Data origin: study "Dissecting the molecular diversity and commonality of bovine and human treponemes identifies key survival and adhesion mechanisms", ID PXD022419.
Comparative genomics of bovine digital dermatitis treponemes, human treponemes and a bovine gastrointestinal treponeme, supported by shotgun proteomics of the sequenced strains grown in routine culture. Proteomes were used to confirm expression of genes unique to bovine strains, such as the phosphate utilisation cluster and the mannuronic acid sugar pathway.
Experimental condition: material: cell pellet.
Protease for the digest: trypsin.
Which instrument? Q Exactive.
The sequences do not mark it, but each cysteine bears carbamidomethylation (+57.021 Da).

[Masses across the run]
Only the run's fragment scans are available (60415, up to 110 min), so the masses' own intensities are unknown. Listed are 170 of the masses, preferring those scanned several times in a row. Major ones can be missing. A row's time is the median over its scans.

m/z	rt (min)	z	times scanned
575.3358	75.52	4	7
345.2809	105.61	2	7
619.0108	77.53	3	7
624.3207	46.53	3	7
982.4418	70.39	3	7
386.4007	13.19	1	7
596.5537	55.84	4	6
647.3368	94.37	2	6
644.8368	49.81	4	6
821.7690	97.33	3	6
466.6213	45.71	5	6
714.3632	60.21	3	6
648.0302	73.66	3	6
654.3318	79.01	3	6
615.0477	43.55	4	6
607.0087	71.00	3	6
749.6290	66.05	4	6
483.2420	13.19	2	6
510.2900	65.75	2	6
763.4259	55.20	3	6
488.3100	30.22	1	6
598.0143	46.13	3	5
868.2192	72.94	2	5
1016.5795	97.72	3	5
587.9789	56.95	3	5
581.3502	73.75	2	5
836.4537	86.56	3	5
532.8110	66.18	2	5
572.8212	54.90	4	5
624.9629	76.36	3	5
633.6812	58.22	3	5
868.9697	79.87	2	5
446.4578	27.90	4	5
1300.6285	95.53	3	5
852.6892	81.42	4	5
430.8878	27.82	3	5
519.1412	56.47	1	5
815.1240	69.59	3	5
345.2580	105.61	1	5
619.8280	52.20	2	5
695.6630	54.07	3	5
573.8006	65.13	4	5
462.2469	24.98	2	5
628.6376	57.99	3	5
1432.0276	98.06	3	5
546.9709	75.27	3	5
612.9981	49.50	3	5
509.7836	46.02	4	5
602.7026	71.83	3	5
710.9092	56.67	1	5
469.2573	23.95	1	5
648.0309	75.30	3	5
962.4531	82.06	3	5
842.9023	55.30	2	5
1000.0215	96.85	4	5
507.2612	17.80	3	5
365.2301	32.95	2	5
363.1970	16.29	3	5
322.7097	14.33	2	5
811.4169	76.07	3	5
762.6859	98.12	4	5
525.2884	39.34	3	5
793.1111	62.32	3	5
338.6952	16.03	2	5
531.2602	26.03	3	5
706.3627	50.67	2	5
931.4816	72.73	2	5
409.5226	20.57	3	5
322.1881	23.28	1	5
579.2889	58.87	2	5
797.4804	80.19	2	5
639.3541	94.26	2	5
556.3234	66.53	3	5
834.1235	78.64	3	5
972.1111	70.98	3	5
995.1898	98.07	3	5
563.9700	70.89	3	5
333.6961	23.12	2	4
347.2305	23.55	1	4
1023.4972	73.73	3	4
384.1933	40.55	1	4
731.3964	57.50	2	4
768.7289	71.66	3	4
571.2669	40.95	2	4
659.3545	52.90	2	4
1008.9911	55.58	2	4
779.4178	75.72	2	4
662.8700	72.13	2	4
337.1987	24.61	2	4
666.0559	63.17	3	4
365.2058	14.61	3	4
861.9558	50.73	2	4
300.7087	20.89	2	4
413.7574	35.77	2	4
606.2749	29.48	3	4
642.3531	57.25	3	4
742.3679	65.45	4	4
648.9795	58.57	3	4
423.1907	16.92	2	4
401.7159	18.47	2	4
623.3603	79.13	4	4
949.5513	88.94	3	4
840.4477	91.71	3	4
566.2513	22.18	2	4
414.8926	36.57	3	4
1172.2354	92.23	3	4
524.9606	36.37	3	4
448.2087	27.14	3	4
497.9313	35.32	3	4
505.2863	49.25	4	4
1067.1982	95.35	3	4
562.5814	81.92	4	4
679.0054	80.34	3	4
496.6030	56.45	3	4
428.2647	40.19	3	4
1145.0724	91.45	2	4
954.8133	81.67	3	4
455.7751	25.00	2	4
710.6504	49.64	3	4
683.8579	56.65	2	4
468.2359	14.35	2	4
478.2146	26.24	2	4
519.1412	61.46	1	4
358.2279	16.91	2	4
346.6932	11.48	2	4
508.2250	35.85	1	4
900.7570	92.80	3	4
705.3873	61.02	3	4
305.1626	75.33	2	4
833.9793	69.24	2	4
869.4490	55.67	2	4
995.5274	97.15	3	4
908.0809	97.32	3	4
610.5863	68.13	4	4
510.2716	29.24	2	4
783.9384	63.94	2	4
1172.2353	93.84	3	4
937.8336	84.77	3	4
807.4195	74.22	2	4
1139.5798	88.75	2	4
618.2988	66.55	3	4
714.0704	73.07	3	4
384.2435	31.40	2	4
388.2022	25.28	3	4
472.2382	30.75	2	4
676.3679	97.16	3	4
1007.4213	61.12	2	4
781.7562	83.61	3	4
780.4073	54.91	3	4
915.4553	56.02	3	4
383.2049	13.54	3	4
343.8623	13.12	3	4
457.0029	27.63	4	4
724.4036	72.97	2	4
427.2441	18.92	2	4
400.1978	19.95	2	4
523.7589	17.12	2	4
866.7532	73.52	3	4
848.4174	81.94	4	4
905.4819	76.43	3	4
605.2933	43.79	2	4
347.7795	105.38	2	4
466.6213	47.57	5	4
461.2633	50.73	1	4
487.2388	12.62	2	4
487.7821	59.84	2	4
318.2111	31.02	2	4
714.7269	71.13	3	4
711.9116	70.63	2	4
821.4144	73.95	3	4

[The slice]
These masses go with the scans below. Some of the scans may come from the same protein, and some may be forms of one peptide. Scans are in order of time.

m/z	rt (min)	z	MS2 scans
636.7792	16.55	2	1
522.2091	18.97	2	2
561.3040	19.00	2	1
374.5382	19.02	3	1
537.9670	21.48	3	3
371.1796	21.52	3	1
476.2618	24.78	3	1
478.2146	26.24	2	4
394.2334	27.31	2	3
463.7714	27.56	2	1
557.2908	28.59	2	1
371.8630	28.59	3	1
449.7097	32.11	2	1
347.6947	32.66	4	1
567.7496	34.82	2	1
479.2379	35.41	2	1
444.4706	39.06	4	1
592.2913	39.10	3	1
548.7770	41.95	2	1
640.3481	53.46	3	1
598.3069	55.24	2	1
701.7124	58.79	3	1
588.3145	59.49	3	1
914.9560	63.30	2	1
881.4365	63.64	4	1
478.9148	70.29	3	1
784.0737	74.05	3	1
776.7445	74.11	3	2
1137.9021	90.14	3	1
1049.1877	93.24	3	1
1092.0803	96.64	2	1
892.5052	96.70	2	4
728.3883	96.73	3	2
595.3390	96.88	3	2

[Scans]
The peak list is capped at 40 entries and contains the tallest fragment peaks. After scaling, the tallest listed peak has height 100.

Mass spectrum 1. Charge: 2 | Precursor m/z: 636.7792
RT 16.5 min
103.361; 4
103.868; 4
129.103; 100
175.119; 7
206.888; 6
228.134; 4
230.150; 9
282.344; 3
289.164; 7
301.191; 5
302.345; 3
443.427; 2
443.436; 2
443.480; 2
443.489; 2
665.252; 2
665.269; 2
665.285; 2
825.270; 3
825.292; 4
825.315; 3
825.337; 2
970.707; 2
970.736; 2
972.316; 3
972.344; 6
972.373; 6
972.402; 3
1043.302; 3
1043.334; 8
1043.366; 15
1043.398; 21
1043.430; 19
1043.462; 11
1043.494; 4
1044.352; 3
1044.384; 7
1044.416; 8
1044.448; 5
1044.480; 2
Fragment assignments: 175.119 is y1, 289.164 is y2, 665.269 is y5, 825.292 is y6, 972.373 is y7, 1043.398 is y8, 230.150 is b2, 301.191 is b3
Call: TKAFCSCENR (0.99)
Source protein: Aspartyl/glutamyl-tRNA(Asn/Gln) amidotransferase subunit B (gatB, A0A0B7GYJ2, Treponema phagedenis)

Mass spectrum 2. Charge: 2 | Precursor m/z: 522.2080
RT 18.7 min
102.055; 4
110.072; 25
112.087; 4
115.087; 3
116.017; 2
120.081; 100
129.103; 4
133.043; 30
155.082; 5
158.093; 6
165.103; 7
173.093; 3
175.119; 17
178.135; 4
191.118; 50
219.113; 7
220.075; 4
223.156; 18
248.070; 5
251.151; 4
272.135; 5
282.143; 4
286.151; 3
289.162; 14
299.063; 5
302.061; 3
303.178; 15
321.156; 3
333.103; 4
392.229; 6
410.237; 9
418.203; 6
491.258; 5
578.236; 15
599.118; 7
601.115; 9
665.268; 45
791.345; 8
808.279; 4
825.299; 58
Compared with scan 1, the neutral mass is about 229.14 Da lighter. Recurring here: scan 1's y1, y2, y5 and y6.
Fragment assignments: 175.119 is y1, 289.162 is y2, 418.203 is y3, 578.236 is y4, 665.268 is y5, 825.299 is y6, 219.113 is b2, 158.093 is y1-NH3, 272.135 is y2-NH3, 808.279 is y6-NH3, 191.118 is a2, 220.075 is int(CS-CO), 248.070 is int(CS), 102.055 is immonium E, 112.087 is immonium R-NH3, 120.081 is immonium F, 133.043 is immonium C(cam)
Call: AFCSCENR (0.99)
Source protein: Aspartyl/glutamyl-tRNA(Asn/Gln) amidotransferase subunit B (gatB, A0A0B7GYJ2, Treponema phagedenis)

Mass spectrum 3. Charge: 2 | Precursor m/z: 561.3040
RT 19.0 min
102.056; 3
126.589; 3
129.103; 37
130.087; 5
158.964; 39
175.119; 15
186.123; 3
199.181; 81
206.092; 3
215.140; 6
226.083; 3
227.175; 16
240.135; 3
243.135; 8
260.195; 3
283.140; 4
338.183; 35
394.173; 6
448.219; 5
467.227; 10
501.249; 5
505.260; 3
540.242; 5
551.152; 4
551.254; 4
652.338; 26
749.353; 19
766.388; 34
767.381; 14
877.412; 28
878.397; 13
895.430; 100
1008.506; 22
Fragment assignments: 175.119 is y1, 338.183 is y2, 467.227 is y3, 652.338 is y5, 766.388 is y6, 895.430 is y7, 448.219 is y7 2+, 1008.506 is y8, 227.175 is b2, 749.353 is y6-NH3, 877.412 is y7-H2O, 878.397 is y7-NH3, 767.381 is b7-NH3, 199.181 is a2, 186.123 is int(GK), 215.140 is int(IE-CO), 243.135 is int(IE), 102.056 is immonium E
Call: IIENGKEYR (0.99)
Source protein: Aspartyl/glutamyl-tRNA(Asn/Gln) amidotransferase subunit B (gatB, A0A0B7GYJ2, Treponema phagedenis)

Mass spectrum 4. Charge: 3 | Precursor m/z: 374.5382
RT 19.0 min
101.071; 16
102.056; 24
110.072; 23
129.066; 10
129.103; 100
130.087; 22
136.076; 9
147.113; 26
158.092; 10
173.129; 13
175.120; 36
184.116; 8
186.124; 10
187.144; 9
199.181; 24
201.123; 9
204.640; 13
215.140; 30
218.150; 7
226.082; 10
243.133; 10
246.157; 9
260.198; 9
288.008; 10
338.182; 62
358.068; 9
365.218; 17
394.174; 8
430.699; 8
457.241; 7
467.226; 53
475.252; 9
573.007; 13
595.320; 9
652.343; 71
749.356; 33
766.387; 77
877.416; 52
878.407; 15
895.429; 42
The same neutral mass as scan 3, at another charge and at about the same time. Shared peaks include scan 3's y1, y2, y3, y5, y6 and y7.
Fragment assignments: 175.120 is y1, 338.182 is y2, 467.226 is y3, 595.320 is y4, 652.343 is y5, 766.387 is y6, 895.429 is y7, 158.092 is y1-NH3, 749.356 is y6-NH3, 877.416 is y7-H2O, 878.407 is y7-NH3, 199.181 is a2, 186.124 is int(GK), 215.140 is int(IE-CO), 243.133 is int(IE), 102.056 is immonium E, 136.076 is immonium Y
Call: IIENGKEYR (0.99)
Source protein: Aspartyl/glutamyl-tRNA(Asn/Gln) amidotransferase subunit B (gatB, A0A0B7GYJ2, Treponema phagedenis)

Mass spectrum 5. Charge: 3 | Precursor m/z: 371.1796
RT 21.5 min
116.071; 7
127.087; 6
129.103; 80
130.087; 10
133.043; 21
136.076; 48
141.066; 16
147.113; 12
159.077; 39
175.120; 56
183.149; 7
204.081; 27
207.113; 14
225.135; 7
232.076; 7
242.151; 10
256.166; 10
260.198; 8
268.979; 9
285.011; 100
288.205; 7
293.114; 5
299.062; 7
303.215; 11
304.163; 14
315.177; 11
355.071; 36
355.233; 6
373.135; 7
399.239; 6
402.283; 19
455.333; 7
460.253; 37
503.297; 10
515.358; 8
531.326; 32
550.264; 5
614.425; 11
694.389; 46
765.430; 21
Fragment assignments: 175.120 is y1, 303.215 is y2, 402.283 is y3, 531.326 is y4, 694.389 is y5, 765.430 is y6, 159.077 is a2, 133.043 is immonium C(cam), 136.076 is immonium Y
Call: DACAYEVKR (0.99)
Source protein: Aspartyl/glutamyl-tRNA(Asn/Gln) amidotransferase subunit B (gatB, A0A0B7GYJ2, Treponema phagedenis)

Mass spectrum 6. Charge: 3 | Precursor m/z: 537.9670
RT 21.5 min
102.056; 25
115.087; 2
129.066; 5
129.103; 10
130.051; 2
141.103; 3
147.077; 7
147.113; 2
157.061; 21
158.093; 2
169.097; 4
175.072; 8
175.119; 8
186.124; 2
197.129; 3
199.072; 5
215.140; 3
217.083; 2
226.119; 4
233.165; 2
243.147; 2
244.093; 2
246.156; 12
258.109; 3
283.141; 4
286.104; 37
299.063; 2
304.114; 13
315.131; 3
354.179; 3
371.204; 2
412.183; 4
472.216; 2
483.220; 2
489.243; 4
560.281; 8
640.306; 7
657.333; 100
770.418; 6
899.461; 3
Fragment assignments: 147.113 is y1, 186.124 is b2, 371.204 is b4, 129.103 is y1-H2O, 169.097 is b2-NH3, 354.179 is b4-NH3, 226.119 is b5-NH3 2+
Call: GKANPQQATDLVNKK (0.60)
Source protein: Aspartyl/glutamyl-tRNA(Asn/Gln) amidotransferase subunit B (gatB, A0A0B7GYJ2, Treponema phagedenis), if the peptide is right
Further peaks fit a co-eluting peptide: SSEIPANEAR, charge 2, m/z 537.27; its peaks: 175.072 is b2, 175.119 is y1, 246.156 is y2, 304.114 is b3, 489.243 is y4, 560.281 is y5, 657.333 is y6, 770.418 is y7, 899.461 is y8

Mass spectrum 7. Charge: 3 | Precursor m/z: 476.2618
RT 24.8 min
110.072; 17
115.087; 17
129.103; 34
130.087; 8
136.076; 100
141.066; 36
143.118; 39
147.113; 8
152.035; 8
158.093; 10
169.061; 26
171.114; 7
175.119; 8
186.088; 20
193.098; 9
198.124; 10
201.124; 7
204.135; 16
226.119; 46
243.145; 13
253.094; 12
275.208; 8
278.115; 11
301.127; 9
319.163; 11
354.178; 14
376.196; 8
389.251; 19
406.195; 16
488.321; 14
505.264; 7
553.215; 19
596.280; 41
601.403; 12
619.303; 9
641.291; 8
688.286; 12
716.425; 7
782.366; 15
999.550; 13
Fragment assignments: 147.113 is y1, 275.208 is y2, 389.251 is y3, 488.321 is y4, 601.403 is y5, 716.425 is y6, 186.088 is b2, 129.103 is y1-H2O, 130.087 is y1-NH3, 999.550 is y9-NH3, 169.061 is b2-NH3, 158.093 is a2, 354.178 is int(PQQ), 641.291 is int(PQQATD)
Call: ANPQQATDLVNKK (0.99)
Source protein: Aspartyl/glutamyl-tRNA(Asn/Gln) amidotransferase subunit B (gatB, A0A0B7GYJ2, Treponema phagedenis)

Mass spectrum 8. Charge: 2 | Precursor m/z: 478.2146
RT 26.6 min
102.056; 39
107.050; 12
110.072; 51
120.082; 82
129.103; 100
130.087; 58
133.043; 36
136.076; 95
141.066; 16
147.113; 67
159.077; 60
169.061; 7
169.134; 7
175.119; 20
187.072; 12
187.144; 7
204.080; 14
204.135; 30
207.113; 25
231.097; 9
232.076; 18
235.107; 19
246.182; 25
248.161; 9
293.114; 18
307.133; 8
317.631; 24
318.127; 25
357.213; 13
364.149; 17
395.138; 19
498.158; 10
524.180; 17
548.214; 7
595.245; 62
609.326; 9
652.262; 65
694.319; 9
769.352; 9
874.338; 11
Compared with scan 5, this peptide measures about 156.10 Da lighter. Shifted by that mass: that scan's y2 to 147.113 (y1 here), y3 to 246.182 (y2 here), y6 to 609.326 (y5 here).
Fragment assignments: 147.113 is y1, 246.182 is y2, 609.326 is y5, 769.352 is y6, 187.072 is b2, 129.103 is y1-H2O, 130.087 is y1-NH3, 357.213 is y3-H2O, 169.061 is b2-H2O, 159.077 is a2, 364.149 is int(AYE), 395.138 is int(CAY), 524.180 is int(CAYE), 102.056 is immonium E, 133.043 is immonium C(cam), 136.076 is immonium Y
Call: DACAYEVK (0.99)
Source protein: Aspartyl/glutamyl-tRNA(Asn/Gln) amidotransferase subunit B (gatB, A0A0B7GYJ2, Treponema phagedenis)

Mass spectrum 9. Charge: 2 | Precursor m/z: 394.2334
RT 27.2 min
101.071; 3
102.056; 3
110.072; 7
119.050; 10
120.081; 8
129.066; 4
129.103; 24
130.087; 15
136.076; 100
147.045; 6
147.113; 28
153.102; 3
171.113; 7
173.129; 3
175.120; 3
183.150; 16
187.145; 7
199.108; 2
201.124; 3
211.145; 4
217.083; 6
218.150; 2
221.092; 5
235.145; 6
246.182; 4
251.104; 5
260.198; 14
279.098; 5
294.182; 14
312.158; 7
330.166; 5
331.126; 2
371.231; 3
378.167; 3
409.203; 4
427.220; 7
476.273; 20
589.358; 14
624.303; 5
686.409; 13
Fragment assignments: 147.113 is y1, 260.198 is y2, 476.273 is y4, 589.358 is y5, 686.409 is y6, 199.108 is b2, 129.103 is y1-H2O, 130.087 is y1-NH3, 371.231 is y3-H2O, 294.182 is b3-H2O, 171.113 is a2, 312.158 is int(ISE-H2O), 330.166 is int(ISE), 427.220 is int(PISE), 102.056 is immonium E
Call: TPISEIK (0.99)
Source protein: Aspartyl/glutamyl-tRNA(Asn/Gln) amidotransferase subunit B (gatB, A0A0B7GYJ2, Treponema phagedenis)

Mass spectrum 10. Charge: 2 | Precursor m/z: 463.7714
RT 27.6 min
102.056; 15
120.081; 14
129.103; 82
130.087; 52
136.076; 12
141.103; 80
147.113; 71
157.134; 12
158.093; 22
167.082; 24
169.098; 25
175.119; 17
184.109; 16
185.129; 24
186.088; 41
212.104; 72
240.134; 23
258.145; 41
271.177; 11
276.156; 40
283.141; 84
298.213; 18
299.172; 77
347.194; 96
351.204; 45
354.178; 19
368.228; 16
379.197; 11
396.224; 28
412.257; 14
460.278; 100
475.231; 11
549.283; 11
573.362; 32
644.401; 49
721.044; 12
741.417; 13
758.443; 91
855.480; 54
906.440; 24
Fragment assignments: 147.113 is y1, 276.156 is y2, 347.194 is y3, 460.278 is y4, 573.362 is y5, 644.401 is y6, 758.443 is y7, 169.098 is b2, 283.141 is b3, 354.178 is b4, 129.103 is y1-H2O, 130.087 is y1-NH3, 258.145 is y2-H2O, 741.417 is y7-NH3, 141.103 is a2, 157.134 is int(AI-CO), 158.093 is int(NA-CO), 184.109 is int(PN-CO), 185.129 is int(AI), 186.088 is int(NA), 212.104 is int(PN), 298.213 is int(AII), 299.172 is int(NAI), 396.224 is int(PNAI), 412.257 is int(NAII), 102.056 is immonium E
Call: APNAIIAEK (0.99)
Source protein: Aspartyl/glutamyl-tRNA(Asn/Gln) amidotransferase subunit B (gatB, A0A0B7GYJ2, Treponema phagedenis)

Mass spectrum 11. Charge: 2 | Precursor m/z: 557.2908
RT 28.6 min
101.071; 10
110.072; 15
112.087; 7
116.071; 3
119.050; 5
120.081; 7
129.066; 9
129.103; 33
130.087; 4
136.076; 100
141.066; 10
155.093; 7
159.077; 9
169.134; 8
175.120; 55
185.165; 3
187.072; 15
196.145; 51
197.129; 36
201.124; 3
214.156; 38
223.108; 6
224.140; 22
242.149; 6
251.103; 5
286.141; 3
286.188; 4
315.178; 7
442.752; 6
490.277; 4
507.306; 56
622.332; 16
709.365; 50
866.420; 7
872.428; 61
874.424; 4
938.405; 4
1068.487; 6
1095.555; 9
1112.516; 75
Fragment assignments: 175.120 is y1, 507.306 is y4, 622.332 is y5, 709.365 is y6, 872.428 is y7, 242.149 is b2, 286.188 is y2-NH3, 490.277 is y4-NH3, 224.140 is b2-H2O, 101.071 is a1, 214.156 is a2, 223.108 is int(YS-CO), 251.103 is int(YS), 112.087 is immonium R-NH3, 120.081 is immonium F, 136.076 is immonium Y
Call: QLYSDGFKR (0.99)
Source protein: Aspartyl/glutamyl-tRNA(Asn/Gln) amidotransferase subunit B (gatB, A0A0B7GYJ2, Treponema phagedenis)

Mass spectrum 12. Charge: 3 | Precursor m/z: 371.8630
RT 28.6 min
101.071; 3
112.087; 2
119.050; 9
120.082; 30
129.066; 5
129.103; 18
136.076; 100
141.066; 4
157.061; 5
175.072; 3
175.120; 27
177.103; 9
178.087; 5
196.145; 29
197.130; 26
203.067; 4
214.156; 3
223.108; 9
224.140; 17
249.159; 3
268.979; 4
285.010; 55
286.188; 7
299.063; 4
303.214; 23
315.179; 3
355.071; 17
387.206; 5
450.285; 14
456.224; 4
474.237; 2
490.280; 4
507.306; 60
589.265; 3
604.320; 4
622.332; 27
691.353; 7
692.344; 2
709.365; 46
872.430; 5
Same neutral mass as scan 11, in a different charge state and at about the same time. The peaks in common include scan 11's y1, y4, y5, y6 and y7.
Fragment assignments: 175.120 is y1, 303.214 is y2, 450.285 is y3, 507.306 is y4, 622.332 is y5, 709.365 is y6, 872.430 is y7, 286.188 is y2-NH3, 490.280 is y4-NH3, 604.320 is y5-H2O, 691.353 is y6-H2O, 692.344 is y6-NH3, 224.140 is b2-H2O, 387.206 is b3-H2O, 474.237 is b4-H2O, 589.265 is b5-H2O, 101.071 is a1, 214.156 is a2, 175.072 is int(SD-CO), 203.067 is int(SD), 112.087 is immonium R-NH3, 120.082 is immonium F, 136.076 is immonium Y
Call: QLYSDGFKR (0.99)
Source protein: Aspartyl/glutamyl-tRNA(Asn/Gln) amidotransferase subunit B (gatB, A0A0B7GYJ2, Treponema phagedenis)

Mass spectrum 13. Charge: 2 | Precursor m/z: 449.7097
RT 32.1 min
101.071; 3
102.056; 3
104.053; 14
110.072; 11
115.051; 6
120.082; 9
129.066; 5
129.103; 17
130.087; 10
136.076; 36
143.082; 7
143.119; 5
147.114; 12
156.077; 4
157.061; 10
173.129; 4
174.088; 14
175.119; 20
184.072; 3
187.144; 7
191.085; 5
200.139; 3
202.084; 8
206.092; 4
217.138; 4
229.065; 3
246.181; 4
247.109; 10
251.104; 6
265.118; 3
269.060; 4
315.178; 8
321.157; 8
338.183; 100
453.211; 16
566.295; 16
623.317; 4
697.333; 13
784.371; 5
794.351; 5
Fragment assignments: 175.119 is y1, 338.183 is y2, 453.211 is y3, 566.295 is y4, 697.333 is y5, 784.371 is y6, 202.084 is b2, 321.157 is y2-NH3, 184.072 is b2-H2O, 174.088 is a2, 104.053 is immonium M, 136.076 is immonium Y
Call: NSMIDYR (0.99)
Source protein: Aspartyl/glutamyl-tRNA(Asn/Gln) amidotransferase subunit B (gatB, A0A0B7GYJ2, Treponema phagedenis)

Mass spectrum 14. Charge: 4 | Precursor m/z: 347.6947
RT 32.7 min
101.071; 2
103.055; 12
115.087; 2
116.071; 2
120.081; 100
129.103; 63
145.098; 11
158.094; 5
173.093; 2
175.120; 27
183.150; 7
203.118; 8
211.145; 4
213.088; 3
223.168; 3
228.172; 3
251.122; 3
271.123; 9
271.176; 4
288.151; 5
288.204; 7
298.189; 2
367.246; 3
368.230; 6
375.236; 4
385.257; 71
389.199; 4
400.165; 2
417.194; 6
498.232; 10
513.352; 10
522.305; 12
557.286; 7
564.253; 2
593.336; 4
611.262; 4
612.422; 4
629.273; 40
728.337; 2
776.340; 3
Fragment assignments: 175.120 is y1, 288.204 is y2, 385.257 is y3, 513.352 is y4, 612.422 is y5, 776.340 is b6, 158.094 is y1-NH3, 271.176 is y2-NH3, 367.246 is y3-H2O, 368.230 is y3-NH3, 251.122 is a2, 183.150 is int(PL-CO), 211.145 is int(PL), 213.088 is int(PD), 228.172 is int(VK), 288.151 is int(MR), 417.194 is int(MRE), 498.232 is int(REPD), 120.081 is immonium F
Call: FMREPDVKPLR (0.99)
Source protein: Aspartyl/glutamyl-tRNA(Asn/Gln) amidotransferase subunit B (gatB, A0A0B7GYJ2, Treponema phagedenis)

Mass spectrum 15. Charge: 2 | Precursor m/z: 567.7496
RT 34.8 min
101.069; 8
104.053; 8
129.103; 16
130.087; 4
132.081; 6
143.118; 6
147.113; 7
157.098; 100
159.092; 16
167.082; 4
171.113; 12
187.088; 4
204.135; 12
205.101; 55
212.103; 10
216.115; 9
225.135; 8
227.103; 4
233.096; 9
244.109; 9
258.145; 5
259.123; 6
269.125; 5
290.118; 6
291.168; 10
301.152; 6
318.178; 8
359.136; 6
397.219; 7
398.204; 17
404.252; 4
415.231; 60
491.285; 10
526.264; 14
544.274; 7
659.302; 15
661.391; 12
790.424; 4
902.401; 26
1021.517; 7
Fragment assignments: 147.113 is y1, 204.135 is y2, 318.178 is y3, 415.231 is y4, 544.274 is y5, 659.302 is y6, 902.401 is y8, 233.096 is b2, 290.118 is b3, 129.103 is y1-H2O, 130.087 is y1-NH3, 301.152 is y3-NH3, 397.219 is y4-H2O, 398.204 is y4-NH3, 526.264 is y5-H2O, 205.101 is a2, 212.103 is int(PN), 216.115 is int(GW-CO), 227.103 is int(EP), 244.109 is int(GW), 269.125 is int(PNG), 359.136 is int(GWD), 104.053 is immonium M, 159.092 is immonium W
Call: TMGWDEPNGK (0.99)
Source protein: Aspartyl/glutamyl-tRNA(Asn/Gln) amidotransferase subunit B (gatB, A0A0B7GYJ2, Treponema phagedenis)
Further peaks fit a co-eluting peptide: LGSSEGLSIGSK, charge 2, m/z 567.81; its peaks: 171.113 is b2, 258.145 is b3, 291.168 is y3, 404.252 is y4, 491.285 is y5, 661.391 is y7, 1021.517 is y11

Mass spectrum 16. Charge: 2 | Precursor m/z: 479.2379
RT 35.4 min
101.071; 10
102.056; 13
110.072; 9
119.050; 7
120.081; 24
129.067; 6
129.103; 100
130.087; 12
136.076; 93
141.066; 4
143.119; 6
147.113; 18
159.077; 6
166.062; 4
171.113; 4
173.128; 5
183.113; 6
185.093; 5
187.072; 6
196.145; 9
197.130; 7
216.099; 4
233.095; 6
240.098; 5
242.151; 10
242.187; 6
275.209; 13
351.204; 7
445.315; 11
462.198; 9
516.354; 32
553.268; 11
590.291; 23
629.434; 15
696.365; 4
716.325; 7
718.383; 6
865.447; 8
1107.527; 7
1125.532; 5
Relative to scan 11, the neutral mass is about 156.11 Da lighter. Recurring here: that scan's b2. Shifted by that mass: that scan's y4 to 351.204 (y3 here), y6 to 553.268 (y5 here), y7 to 716.325 (y6 here).
Fragment assignments: 147.113 is y1, 351.204 is y3, 553.268 is y5, 716.325 is y6, 242.151 is b2, 129.103 is y1-H2O, 130.087 is y1-NH3, 101.071 is a1, 120.081 is immonium F, 136.076 is immonium Y
Call: QLYSDGFK (0.99)
Source protein: Aspartyl/glutamyl-tRNA(Asn/Gln) amidotransferase subunit B (gatB, A0A0B7GYJ2, Treponema phagedenis)

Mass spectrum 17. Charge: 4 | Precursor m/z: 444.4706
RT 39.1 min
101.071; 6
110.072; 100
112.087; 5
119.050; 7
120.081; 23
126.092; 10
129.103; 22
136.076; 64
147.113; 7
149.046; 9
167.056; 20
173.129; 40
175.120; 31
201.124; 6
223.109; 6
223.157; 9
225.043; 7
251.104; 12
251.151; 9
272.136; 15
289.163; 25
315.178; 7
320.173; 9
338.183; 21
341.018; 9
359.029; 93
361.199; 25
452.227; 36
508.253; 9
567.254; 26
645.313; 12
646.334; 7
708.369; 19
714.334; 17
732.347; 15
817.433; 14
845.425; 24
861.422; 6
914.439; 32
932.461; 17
Fragment assignments: 175.120 is y1, 289.163 is y2, 452.227 is y3, 567.254 is y4, 201.124 is b2, 338.183 is b3, 708.369 is b7, 845.425 is b8, 932.461 is b9, 272.136 is y2-NH3, 320.173 is b3-H2O, 173.129 is a2, 817.433 is a8, 223.109 is int(SY-CO), 223.157 is int(LH-CO), 251.104 is int(SY), 251.151 is int(LH), 110.072 is immonium H, 112.087 is immonium R-NH3, 136.076 is immonium Y
Call: SLHIEGAHSYIDYNR (0.99)
Source protein: Aspartyl/glutamyl-tRNA(Asn/Gln) amidotransferase subunit B (gatB, A0A0B7GYJ2, Treponema phagedenis)

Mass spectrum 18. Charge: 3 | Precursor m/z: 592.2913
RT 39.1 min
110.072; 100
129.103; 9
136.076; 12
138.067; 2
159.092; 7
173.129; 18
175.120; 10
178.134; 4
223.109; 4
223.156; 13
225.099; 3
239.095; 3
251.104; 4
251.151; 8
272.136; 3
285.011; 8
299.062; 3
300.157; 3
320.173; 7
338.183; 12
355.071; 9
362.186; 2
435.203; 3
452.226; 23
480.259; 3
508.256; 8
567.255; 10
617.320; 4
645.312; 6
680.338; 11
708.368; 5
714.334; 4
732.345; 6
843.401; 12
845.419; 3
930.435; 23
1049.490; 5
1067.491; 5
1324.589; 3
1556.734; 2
Same neutral mass as scan 17, at another charge and at about the same time. Shared peaks include scan 17's b3, b7, y1, y3 and y4.
Fragment assignments: 175.120 is y1, 452.226 is y3, 567.255 is y4, 680.338 is y5, 843.401 is y6, 930.435 is y7, 1067.491 is y8, 1324.589 is y11, 338.183 is b3, 708.368 is b7, 272.136 is y2-NH3, 435.203 is y3-NH3, 1049.490 is y8-H2O, 1556.734 is y13-H2O, 320.173 is b3-H2O, 173.129 is a2, 223.109 is int(SY-CO), 223.156 is int(LH-CO), 225.099 is int(HS), 251.104 is int(SY), 251.151 is int(LH), 300.157 is int(IEG), 110.072 is immonium H, 136.076 is immonium Y
Call: SLHIEGAHSYIDYNR (0.99)
Source protein: Aspartyl/glutamyl-tRNA(Asn/Gln) amidotransferase subunit B (gatB, A0A0B7GYJ2, Treponema phagedenis)

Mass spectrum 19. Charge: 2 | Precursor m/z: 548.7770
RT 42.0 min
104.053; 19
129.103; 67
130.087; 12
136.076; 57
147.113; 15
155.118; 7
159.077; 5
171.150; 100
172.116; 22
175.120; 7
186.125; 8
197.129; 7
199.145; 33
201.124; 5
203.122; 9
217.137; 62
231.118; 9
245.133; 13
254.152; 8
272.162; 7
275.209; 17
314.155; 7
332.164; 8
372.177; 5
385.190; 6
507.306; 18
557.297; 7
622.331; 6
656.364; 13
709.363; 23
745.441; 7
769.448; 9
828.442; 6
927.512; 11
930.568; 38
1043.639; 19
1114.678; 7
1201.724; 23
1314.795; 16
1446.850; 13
Compared with scan 11, the neutral mass is about 17.03 Da lighter. Shared peaks include scan 11's y1, y4, y5 and y6.
Fragment assignments: 175.120 is y1, 507.306 is y4, 254.152 is y4 2+, 622.331 is y5, 709.363 is y6, 197.129 is a2, 136.076 is immonium Y
Call: [Gln->pyro-Glu]-QLYSDGFKR (0.98)
Source protein: Aspartyl/glutamyl-tRNA(Asn/Gln) amidotransferase subunit B (gatB, A0A0B7GYJ2, Treponema phagedenis)

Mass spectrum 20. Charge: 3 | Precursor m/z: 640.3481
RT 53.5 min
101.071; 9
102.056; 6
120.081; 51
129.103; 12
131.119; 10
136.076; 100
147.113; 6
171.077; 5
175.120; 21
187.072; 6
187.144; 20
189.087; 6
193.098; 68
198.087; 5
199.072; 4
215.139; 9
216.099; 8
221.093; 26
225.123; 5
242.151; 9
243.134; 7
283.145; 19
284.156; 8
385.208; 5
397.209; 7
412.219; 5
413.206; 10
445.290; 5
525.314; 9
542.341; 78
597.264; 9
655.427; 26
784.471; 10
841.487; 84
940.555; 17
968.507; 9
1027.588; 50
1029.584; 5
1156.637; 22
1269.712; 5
Fragment assignments: 175.120 is y1, 445.290 is y4, 542.341 is y5, 655.427 is y6, 784.471 is y7, 841.487 is y8, 940.555 is y9, 1027.588 is y10, 1156.637 is y11, 1269.712 is y12, 221.093 is b2, 525.314 is y5-NH3, 193.098 is a2, 171.077 is int(ST-H2O), 187.072 is int(GE), 187.144 is int(TI-CO), 189.087 is int(ST), 198.087 is int(QS-H2O), 215.139 is int(TI), 216.099 is int(QS), 225.123 is int(IE-H2O), 242.151 is int(IQ), 243.134 is int(IE), 397.209 is int(GELP), 101.071 is immonium Q, 102.056 is immonium E, 136.076 is immonium Y
Call: GYIQSTIESVGELPAAKR (0.99)
Source protein: Aspartyl/glutamyl-tRNA(Asn/Gln) amidotransferase subunit B (gatB, A0A0B7GYJ2, Treponema phagedenis)

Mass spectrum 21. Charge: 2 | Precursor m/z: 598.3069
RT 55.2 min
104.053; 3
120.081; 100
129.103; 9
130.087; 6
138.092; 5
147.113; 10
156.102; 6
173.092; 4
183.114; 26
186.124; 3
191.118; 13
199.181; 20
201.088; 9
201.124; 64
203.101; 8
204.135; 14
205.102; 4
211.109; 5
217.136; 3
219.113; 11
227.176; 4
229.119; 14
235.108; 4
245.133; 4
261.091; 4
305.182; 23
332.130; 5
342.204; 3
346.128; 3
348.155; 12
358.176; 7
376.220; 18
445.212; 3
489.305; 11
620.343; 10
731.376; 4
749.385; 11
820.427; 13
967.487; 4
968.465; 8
Fragment assignments: 147.113 is y1, 204.135 is y2, 305.182 is y3, 376.220 is y4, 489.305 is y5, 620.343 is y6, 749.385 is y7, 820.427 is y8, 967.487 is y9, 229.119 is b2, 129.103 is y1-H2O, 130.087 is y1-NH3, 186.124 is y2-H2O, 731.376 is y7-H2O, 211.109 is b2-H2O, 358.176 is b3-H2O, 201.124 is a2, 173.092 is int(AT), 191.118 is int(FA-CO), 201.088 is int(AE), 217.136 is int(ML-CO), 219.113 is int(FA), 245.133 is int(ML), 261.091 is int(EM), 332.130 is int(AEM), 348.155 is int(FAE), 445.212 is int(AEML), 104.053 is immonium M, 120.081 is immonium F
Call: EVFAEMLATGK (0.99)
Source protein: Aspartyl/glutamyl-tRNA(Asn/Gln) amidotransferase subunit B (gatB, A0A0B7GYJ2, Treponema phagedenis)

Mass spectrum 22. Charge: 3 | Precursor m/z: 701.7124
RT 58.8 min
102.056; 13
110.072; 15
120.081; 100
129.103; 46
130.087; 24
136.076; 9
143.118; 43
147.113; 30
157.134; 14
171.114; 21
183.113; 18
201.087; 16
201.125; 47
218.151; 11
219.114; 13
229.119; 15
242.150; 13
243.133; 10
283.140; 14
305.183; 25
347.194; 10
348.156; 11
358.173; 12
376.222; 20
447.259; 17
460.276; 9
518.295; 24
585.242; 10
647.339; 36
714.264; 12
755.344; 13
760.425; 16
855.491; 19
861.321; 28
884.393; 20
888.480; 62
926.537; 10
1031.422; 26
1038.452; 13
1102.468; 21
Compared with scan 10, this peptide measures about 1176.59 Da heavier. Shared peaks include that scan's y1, y3 and y4.
Fragment assignments: 147.113 is y1, 347.194 is y3, 460.276 is y4, 855.491 is y8, 926.537 is y9, 229.119 is b2, 129.103 is y1-H2O, 130.087 is y1-NH3, 358.173 is b3-H2O, 102.056 is a1, 201.125 is a2, 283.140 is int(APN), 348.156 is int(FAE), 120.081 is immonium F
Call: EVFAEMLATGKAPNAIIAEK (0.90)
Source protein: Aspartyl/glutamyl-tRNA(Asn/Gln) amidotransferase subunit B (gatB, A0A0B7GYJ2, Treponema phagedenis)
Further peaks fit a co-eluting peptide: GIFAHNDEM[Oxidation]ALGAIEAAASAK, charge 3, m/z 701.68; its peaks: 171.114 is b2, 218.151 is y2, 305.183 is y3, 376.222 is y4, 447.259 is y5, 518.295 is y6, 647.339 is y7, 755.344 is b7, 760.425 is y8, 884.393 is b8, 888.480 is y10, 1031.422 is b9, 1102.468 is b10

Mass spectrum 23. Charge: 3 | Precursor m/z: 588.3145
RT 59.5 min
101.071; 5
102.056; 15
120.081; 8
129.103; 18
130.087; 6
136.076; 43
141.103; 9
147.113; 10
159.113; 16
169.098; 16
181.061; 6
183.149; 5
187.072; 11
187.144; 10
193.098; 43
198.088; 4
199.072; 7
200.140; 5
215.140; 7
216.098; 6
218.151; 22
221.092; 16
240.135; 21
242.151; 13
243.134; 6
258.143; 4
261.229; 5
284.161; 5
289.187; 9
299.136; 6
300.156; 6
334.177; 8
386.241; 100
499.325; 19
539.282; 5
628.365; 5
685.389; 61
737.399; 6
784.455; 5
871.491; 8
Compared with scan 20, the neutral mass is about 156.10 Da lighter. Recurring here: scan 20's b2. Moved by the same mass: that scan's y4 to 289.187 (y3 here), y5 to 386.241 (y4 here), y6 to 499.325 (y5 here), y7 to 628.365 (y6 here), y8 to 685.389 (y7 here).
Fragment assignments: 147.113 is y1, 218.151 is y2, 289.187 is y3, 386.241 is y4, 499.325 is y5, 628.365 is y6, 685.389 is y7, 784.455 is y8, 871.491 is y9, 221.092 is b2, 334.177 is b3, 129.103 is y1-H2O, 130.087 is y1-NH3, 200.140 is y2-H2O, 193.098 is a2, 141.103 is int(PA-CO), 169.098 is int(PA), 187.072 is int(GE), 187.144 is int(TI-CO), 198.088 is int(QS-H2O), 215.140 is int(TI), 216.098 is int(QS), 240.135 is int(PAA), 242.151 is int(IQ), 243.134 is int(IE), 300.156 is int(GEL), 101.071 is immonium Q, 102.056 is immonium E, 136.076 is immonium Y
Call: GYIQSTIESVGELPAAK (0.99)
Source protein: Aspartyl/glutamyl-tRNA(Asn/Gln) amidotransferase subunit B (gatB, A0A0B7GYJ2, Treponema phagedenis)

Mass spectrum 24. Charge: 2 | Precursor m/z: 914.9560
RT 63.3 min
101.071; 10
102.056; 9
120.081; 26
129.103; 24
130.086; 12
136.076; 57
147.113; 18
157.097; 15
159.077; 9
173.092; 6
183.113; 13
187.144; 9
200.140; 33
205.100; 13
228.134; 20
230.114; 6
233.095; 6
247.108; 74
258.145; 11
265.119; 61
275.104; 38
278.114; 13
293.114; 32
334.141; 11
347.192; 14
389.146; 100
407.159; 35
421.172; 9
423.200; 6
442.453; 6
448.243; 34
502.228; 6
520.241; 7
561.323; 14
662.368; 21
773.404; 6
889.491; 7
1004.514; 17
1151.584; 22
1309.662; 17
Fragment assignments: 147.113 is y1, 347.192 is y3, 448.243 is y4, 561.323 is y5, 662.368 is y6, 889.491 is y8, 1004.514 is y9, 1151.584 is y10, 1309.662 is y12, 293.114 is b2, 407.159 is b3, 520.241 is b4, 129.103 is y1-H2O, 130.086 is y1-NH3, 258.145 is y2-H2O, 773.404 is y7-NH3, 275.104 is b2-H2O, 389.146 is b3-H2O, 502.228 is b4-H2O, 102.056 is a1, 265.119 is a2, 159.077 is int(SA), 173.092 is int(TA), 200.140 is int(NL-CO), 228.134 is int(NL), 230.114 is int(QT), 278.114 is int(YN), 334.141 is int(AFD), 421.172 is int(SAFD), 101.071 is immonium Q, 120.081 is immonium F, 136.076 is immonium Y
Call: EYNLSAFDVQTLTAEK (0.99)
Source protein: Aspartyl/glutamyl-tRNA(Asn/Gln) amidotransferase subunit B (gatB, A0A0B7GYJ2, Treponema phagedenis)

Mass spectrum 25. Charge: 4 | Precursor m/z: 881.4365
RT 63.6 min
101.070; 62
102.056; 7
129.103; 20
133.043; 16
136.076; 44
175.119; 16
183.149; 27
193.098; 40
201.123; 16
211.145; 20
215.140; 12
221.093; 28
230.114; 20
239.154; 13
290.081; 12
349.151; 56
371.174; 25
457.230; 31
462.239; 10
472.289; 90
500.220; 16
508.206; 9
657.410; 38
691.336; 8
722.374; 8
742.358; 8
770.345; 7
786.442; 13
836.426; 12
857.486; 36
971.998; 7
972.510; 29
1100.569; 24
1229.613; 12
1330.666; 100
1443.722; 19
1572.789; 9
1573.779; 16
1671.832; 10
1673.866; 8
Fragment assignments: 175.119 is y1, 472.289 is y4, 657.410 is y6, 786.442 is y7, 857.486 is y8, 972.510 is y9, 1100.569 is y10, 1229.613 is y11, 1330.666 is y12, 1443.722 is y13, 722.374 is y13 2+, 1572.789 is y14, 1671.832 is y15, 836.426 is y15 2+, 221.093 is b2, 349.151 is b3, 462.239 is b4, 691.336 is b6, 193.098 is a2, 183.149 is int(IP-CO), 201.123 is int(VT), 211.145 is int(IP), 215.140 is int(IT), 230.114 is int(TQ), 290.081 is int(CE), 371.174 is int(PLC), 500.220 is int(PLCE), 508.206 is int(TQYD), 101.070 is immonium Q, 102.056 is immonium E, 133.043 is immonium C(cam), 136.076 is immonium Y, 1573.779 is y14 13C
Call: GYQITQYDIPLCENGVVEITEQDAEGKPVTR (0.99)
Source protein: Aspartyl/glutamyl-tRNA(Asn/Gln) amidotransferase subunit B (gatB, A0A0B7GYJ2, Treponema phagedenis)

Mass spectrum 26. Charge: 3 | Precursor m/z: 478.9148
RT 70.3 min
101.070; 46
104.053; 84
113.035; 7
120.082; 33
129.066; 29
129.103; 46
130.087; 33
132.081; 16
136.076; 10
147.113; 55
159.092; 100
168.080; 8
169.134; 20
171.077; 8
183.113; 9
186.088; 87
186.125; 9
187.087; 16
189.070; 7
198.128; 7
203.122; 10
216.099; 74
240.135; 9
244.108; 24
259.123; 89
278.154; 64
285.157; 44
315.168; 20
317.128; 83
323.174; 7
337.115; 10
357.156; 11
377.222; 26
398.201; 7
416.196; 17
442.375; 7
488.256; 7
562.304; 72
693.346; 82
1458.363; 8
Fragment assignments: 147.113 is y1, 278.154 is y2, 377.222 is y3, 562.304 is y5, 693.346 is y6, 216.099 is b2, 315.168 is b3, 129.103 is y1-H2O, 130.087 is y1-NH3, 488.256 is y4-NH3, 129.066 is int(AG), 186.088 is int(GQ), 189.070 is int(MG), 244.108 is int(GW), 285.157 is int(NVA), 317.128 is int(MGQ), 416.196 is int(MGQV), 101.070 is immonium Q, 104.053 is immonium M, 159.092 is immonium W
Call: TNVAGWLMGQVMK (0.99)
Source protein: Aspartyl/glutamyl-tRNA(Asn/Gln) amidotransferase subunit B (gatB, A0A0B7GYJ2, Treponema phagedenis)

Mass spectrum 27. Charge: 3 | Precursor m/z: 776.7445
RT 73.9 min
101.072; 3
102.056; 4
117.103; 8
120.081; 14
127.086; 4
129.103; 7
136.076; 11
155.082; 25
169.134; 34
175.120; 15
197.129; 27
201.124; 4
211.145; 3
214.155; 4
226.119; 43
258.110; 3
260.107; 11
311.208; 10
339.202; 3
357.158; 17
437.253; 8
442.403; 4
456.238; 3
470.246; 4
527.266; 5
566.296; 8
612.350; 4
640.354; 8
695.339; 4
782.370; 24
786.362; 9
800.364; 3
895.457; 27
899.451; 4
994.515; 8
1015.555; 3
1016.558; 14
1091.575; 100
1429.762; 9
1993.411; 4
Fragment assignments: 175.120 is y1, 437.253 is y3, 566.296 is y4, 695.339 is y5, 782.370 is y6, 895.457 is y7, 994.515 is y8, 1091.575 is y9, 1429.762 is y13, 260.107 is b2, 357.158 is b3, 786.362 is b7, 899.451 is b8, 127.086 is int(PG-CO), 155.082 is int(PG), 169.134 is int(PV-CO), 197.129 is int(PV), 201.124 is int(IS), 211.145 is int(LP), 226.119 is int(PGA), 339.202 is int(LPGA), 470.246 is int(PVCL), 527.266 is int(PVCLG), 640.354 is int(PVCLGL), 102.056 is immonium E, 136.076 is immonium Y
Call: VCPVCLGLPGALPVISEEYVR (0.99)
Source protein: Aspartyl/glutamyl-tRNA(Asn/Gln) amidotransferase subunit B (gatB, A0A0B7GYJ2, Treponema phagedenis)

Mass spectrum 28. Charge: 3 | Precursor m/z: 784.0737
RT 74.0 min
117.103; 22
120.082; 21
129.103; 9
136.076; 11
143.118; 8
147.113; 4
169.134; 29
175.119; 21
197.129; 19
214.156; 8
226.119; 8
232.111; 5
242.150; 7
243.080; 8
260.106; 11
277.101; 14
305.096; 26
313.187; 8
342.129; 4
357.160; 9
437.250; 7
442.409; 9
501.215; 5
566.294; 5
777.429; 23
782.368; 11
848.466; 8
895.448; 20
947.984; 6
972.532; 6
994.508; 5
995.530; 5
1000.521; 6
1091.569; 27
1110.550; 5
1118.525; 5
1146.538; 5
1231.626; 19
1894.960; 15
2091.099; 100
Fragment assignments: -
Call: none found

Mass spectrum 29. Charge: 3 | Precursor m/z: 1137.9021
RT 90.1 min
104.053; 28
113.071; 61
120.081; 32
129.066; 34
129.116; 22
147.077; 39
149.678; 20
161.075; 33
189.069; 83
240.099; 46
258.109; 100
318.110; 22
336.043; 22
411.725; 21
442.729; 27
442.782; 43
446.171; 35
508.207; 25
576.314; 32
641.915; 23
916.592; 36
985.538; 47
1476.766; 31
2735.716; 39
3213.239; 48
Fragment assignments: 576.314 is y4, 985.538 is y8, 1476.766 is y12, 189.069 is b2, 318.110 is b3, 446.171 is b4, 161.075 is a2, 104.053 is immonium M, 120.081 is immonium F
Call: GMEQISDSAFIETIVSQVFTENPQAIKDWK (0.60)
Source protein: Aspartyl/glutamyl-tRNA(Asn/Gln) amidotransferase subunit B (gatB, A0A0B7GYJ2, Treponema phagedenis), if the peptide is right

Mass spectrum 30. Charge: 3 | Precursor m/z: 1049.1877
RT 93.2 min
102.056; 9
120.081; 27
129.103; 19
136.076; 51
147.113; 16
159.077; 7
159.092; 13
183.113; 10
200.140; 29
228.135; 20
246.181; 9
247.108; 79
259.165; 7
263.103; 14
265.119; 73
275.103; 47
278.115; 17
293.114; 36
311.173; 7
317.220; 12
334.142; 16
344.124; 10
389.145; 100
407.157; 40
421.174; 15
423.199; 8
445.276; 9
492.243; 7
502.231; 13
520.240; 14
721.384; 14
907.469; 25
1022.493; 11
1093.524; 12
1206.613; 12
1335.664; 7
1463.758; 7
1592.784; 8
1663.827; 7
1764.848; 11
Relative to scan 24, the neutral mass is about 1316.64 Da heavier. Shared peaks include that scan's b2, b3, b4 and y1. Moved by the same mass: that scan's y3 to 1663.827 (y14 here).
Fragment assignments: 147.113 is y1, 246.181 is y2, 317.220 is y3, 445.276 is y4, 721.384 is y6, 907.469 is y7, 1022.493 is y8, 1093.524 is y9, 1206.613 is y10, 1335.664 is y11, 1463.758 is y12, 1592.784 is y13, 1663.827 is y14, 1764.848 is y15, 293.114 is b2, 407.157 is b3, 520.240 is b4, 129.103 is y1-H2O, 275.103 is b2-H2O, 389.145 is b3-H2O, 502.231 is b4-H2O, 102.056 is a1, 265.119 is a2, 492.243 is a4, 159.077 is int(SA), 200.140 is int(NL-CO), 228.135 is int(NL), 263.103 is int(FD), 278.115 is int(YN), 334.142 is int(AFD), 421.174 is int(SAFD), 120.081 is immonium F, 136.076 is immonium Y, 159.092 is immonium W
Call: EYNLSAFDVQTLTAEKELADWFEQAVK (0.99)
Source protein: Aspartyl/glutamyl-tRNA(Asn/Gln) amidotransferase subunit B (gatB, A0A0B7GYJ2, Treponema phagedenis)

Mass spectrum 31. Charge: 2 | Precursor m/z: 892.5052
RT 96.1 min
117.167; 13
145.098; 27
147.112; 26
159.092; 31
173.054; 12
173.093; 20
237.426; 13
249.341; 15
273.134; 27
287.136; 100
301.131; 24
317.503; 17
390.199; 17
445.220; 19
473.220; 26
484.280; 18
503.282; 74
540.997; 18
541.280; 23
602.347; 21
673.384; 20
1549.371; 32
Fragment assignments: 147.112 is y1, 390.199 is y3, 503.282 is y4, 602.347 is y5, 673.384 is y6, 173.093 is b2, 287.136 is b3, 473.220 is b4, 145.098 is a2, 445.220 is a4, 273.134 is int(NW-CO), 301.131 is int(NW), 159.092 is immonium W
Call: TANWILAEVLAVLNEK (0.99)
Source protein: Aspartyl/glutamyl-tRNA(Asn/Gln) amidotransferase subunit B (gatB, A0A0B7GYJ2, Treponema phagedenis)

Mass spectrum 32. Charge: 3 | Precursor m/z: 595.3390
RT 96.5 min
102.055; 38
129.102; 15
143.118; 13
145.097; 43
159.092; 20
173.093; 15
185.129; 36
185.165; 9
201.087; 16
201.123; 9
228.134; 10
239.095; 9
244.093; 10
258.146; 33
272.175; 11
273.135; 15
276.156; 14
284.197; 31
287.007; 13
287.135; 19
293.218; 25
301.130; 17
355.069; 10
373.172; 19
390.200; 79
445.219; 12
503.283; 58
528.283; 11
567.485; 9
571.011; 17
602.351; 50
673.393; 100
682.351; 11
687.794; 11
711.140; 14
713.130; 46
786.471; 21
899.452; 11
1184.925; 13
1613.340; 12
Same neutral mass as scan 31, in a different charge state and at about the same time. Shared peaks include scan 31's b2, b3, y3, y4, y5 and y6.
Fragment assignments: 276.156 is y2, 390.200 is y3, 503.283 is y4, 602.351 is y5, 673.393 is y6, 786.471 is y7, 173.093 is b2, 287.135 is b3, 899.452 is b8, 129.102 is y1-H2O, 258.146 is y2-H2O, 373.172 is y3-NH3, 682.351 is b6-NH3, 145.097 is a2, 185.129 is int(LA), 201.087 is int(AE), 228.134 is int(LN), 244.093 is int(NE), 273.135 is int(NW-CO), 284.197 is int(VLA), 301.130 is int(NW), 102.055 is immonium E, 159.092 is immonium W
Call: TANWILAEVLAVLNEK (0.99)
Source protein: Aspartyl/glutamyl-tRNA(Asn/Gln) amidotransferase subunit B (gatB, A0A0B7GYJ2, Treponema phagedenis)

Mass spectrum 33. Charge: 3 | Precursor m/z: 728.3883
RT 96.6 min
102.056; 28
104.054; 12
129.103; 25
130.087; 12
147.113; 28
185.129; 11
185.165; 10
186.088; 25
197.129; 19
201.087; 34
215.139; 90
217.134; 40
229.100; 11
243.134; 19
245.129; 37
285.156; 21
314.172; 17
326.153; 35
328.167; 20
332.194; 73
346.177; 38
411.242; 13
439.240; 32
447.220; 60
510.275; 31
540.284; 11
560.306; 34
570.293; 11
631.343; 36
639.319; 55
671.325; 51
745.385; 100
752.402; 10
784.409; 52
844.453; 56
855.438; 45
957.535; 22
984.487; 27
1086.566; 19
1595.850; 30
Fragment assignments: 147.113 is y1, 332.194 is y3, 447.220 is y4, 560.306 is y5, 631.343 is y6, 745.385 is y7, 844.453 is y8, 957.535 is y9, 1595.850 is y15, 243.134 is b2, 129.103 is y1-H2O, 130.087 is y1-NH3, 570.293 is b5-H2O, 102.056 is a1, 215.139 is a2, 185.129 is int(LA), 186.088 is int(NA), 201.087 is int(AE), 217.134 is int(PF-CO), 229.100 is int(PM), 245.129 is int(PF), 285.156 is int(VNA), 314.172 is int(LAE), 326.153 is int(PPM), 328.167 is int(PFT-H2O), 346.177 is int(PFT), 439.240 is int(PPML), 510.275 is int(PPMLA), 540.284 is int(PFTPP), 639.319 is int(PPMLAE), 671.325 is int(PFTPPM), 104.054 is immonium M
Call: ELPFTPPMLAELVNAIDGQK (0.98)
Source protein: Aspartyl/glutamyl-tRNA(Asn/Gln) amidotransferase subunit B (gatB, A0A0B7GYJ2, Treponema phagedenis)

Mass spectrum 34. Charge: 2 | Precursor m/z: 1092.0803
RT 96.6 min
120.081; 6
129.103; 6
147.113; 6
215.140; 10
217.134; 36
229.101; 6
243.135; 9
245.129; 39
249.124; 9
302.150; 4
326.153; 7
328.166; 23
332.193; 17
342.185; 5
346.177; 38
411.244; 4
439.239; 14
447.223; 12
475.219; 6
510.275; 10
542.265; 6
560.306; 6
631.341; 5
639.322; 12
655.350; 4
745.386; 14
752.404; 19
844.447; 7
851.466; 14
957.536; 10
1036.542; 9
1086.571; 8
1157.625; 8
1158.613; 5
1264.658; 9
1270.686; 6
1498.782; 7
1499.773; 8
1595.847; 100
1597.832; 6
Same neutral mass as scan 33, in a different charge state and at about the same time. Shared peaks include scan 33's y3, y4, y5, y6, y7, y8, y9 and y15.
Fragment assignments: 147.113 is y1, 332.193 is y3, 447.223 is y4, 560.306 is y5, 631.341 is y6, 745.386 is y7, 844.447 is y8, 957.536 is y9, 1086.571 is y10, 1157.625 is y11, 1270.686 is y12, 1498.782 is y14, 1595.847 is y15, 243.135 is b2, 129.103 is y1-H2O, 215.140 is a2, 217.134 is int(PF-CO), 229.101 is int(PM), 245.129 is int(PF), 249.124 is int(FT), 326.153 is int(PPM), 328.166 is int(PFT-H2O), 342.185 is int(PML), 346.177 is int(PFT), 439.239 is int(PPML), 510.275 is int(PPMLA), 542.265 is int(PMLAE), 639.322 is int(PPMLAE), 655.350 is int(PMLAEL), 120.081 is immonium F, 1499.773 is y14 13C
Call: ELPFTPPMLAELVNAIDGQK (0.99)
Source protein: Aspartyl/glutamyl-tRNA(Asn/Gln) amidotransferase subunit B (gatB, A0A0B7GYJ2, Treponema phagedenis)

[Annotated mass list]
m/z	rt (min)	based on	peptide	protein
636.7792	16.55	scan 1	TKAFCSCENR	gatB
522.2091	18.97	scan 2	AFCSCENR	gatB
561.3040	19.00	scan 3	IIENGKEYR	gatB
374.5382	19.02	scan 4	IIENGKEYR	gatB
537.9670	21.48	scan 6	GKANPQQATDLVNKK (uncertain)	gatB, if the peptide is right
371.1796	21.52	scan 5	DACAYEVKR	gatB
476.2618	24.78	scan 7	ANPQQATDLVNKK	gatB
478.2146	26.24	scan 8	DACAYEVK	gatB
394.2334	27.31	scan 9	TPISEIK	gatB
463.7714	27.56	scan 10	APNAIIAEK	gatB
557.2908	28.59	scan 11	QLYSDGFKR	gatB
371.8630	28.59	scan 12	QLYSDGFKR	gatB
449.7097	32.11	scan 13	NSMIDYR	gatB
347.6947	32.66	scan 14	FMREPDVKPLR	gatB
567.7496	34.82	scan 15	TMGWDEPNGK	gatB
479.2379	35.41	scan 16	QLYSDGFK	gatB
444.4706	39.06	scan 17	SLHIEGAHSYIDYNR	gatB
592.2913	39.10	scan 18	SLHIEGAHSYIDYNR	gatB
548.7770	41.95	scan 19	[Gln->pyro-Glu]-QLYSDGFKR	gatB
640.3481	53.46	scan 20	GYIQSTIESVGELPAAKR	gatB
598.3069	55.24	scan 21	EVFAEMLATGK	gatB
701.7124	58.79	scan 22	EVFAEMLATGKAPNAIIAEK	gatB
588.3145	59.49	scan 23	GYIQSTIESVGELPAAK	gatB
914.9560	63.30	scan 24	EYNLSAFDVQTLTAEK	gatB
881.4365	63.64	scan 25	GYQITQYDIPLCENGVVEITEQDAEGKPVTR	gatB
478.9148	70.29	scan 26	TNVAGWLMGQVMK	gatB
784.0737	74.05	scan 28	unknown	-
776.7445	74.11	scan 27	VCPVCLGLPGALPVISEEYVR	gatB
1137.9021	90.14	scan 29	GMEQISDSAFIETIVSQVFTENPQAIKDWK (uncertain)	gatB, if the peptide is right
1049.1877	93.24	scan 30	EYNLSAFDVQTLTAEKELADWFEQAVK	gatB
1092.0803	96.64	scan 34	ELPFTPPMLAELVNAIDGQK	gatB
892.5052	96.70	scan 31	TANWILAEVLAVLNEK	gatB
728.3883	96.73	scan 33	ELPFTPPMLAELVNAIDGQK	gatB
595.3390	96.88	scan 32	TANWILAEVLAVLNEK	gatB

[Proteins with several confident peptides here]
- Scans 1, 2, 3, 4, 5, 7, 8, 9, 10, 11, 12, 13, 14, 15, 16, 17, 18, 19, 20, 21, 22, 23, 24, 25, 26, 27, 30, 31, 32, 33 and 34: 25 peptides of Aspartyl/glutamyl-tRNA(Asn/Gln) amidotransferase subunit B (gatB, A0A0B7GYJ2, Treponema phagedenis). These scans cover residues 26-35, 44-64, 96-126, 142-156, 212-227, 237-245, 255-273, 281-298, 302-319, 325-351, 359-374, 380-399, 407-426, 460-472 and 478-490 of its 494 residues. Scans 6 and 29 may belong here too.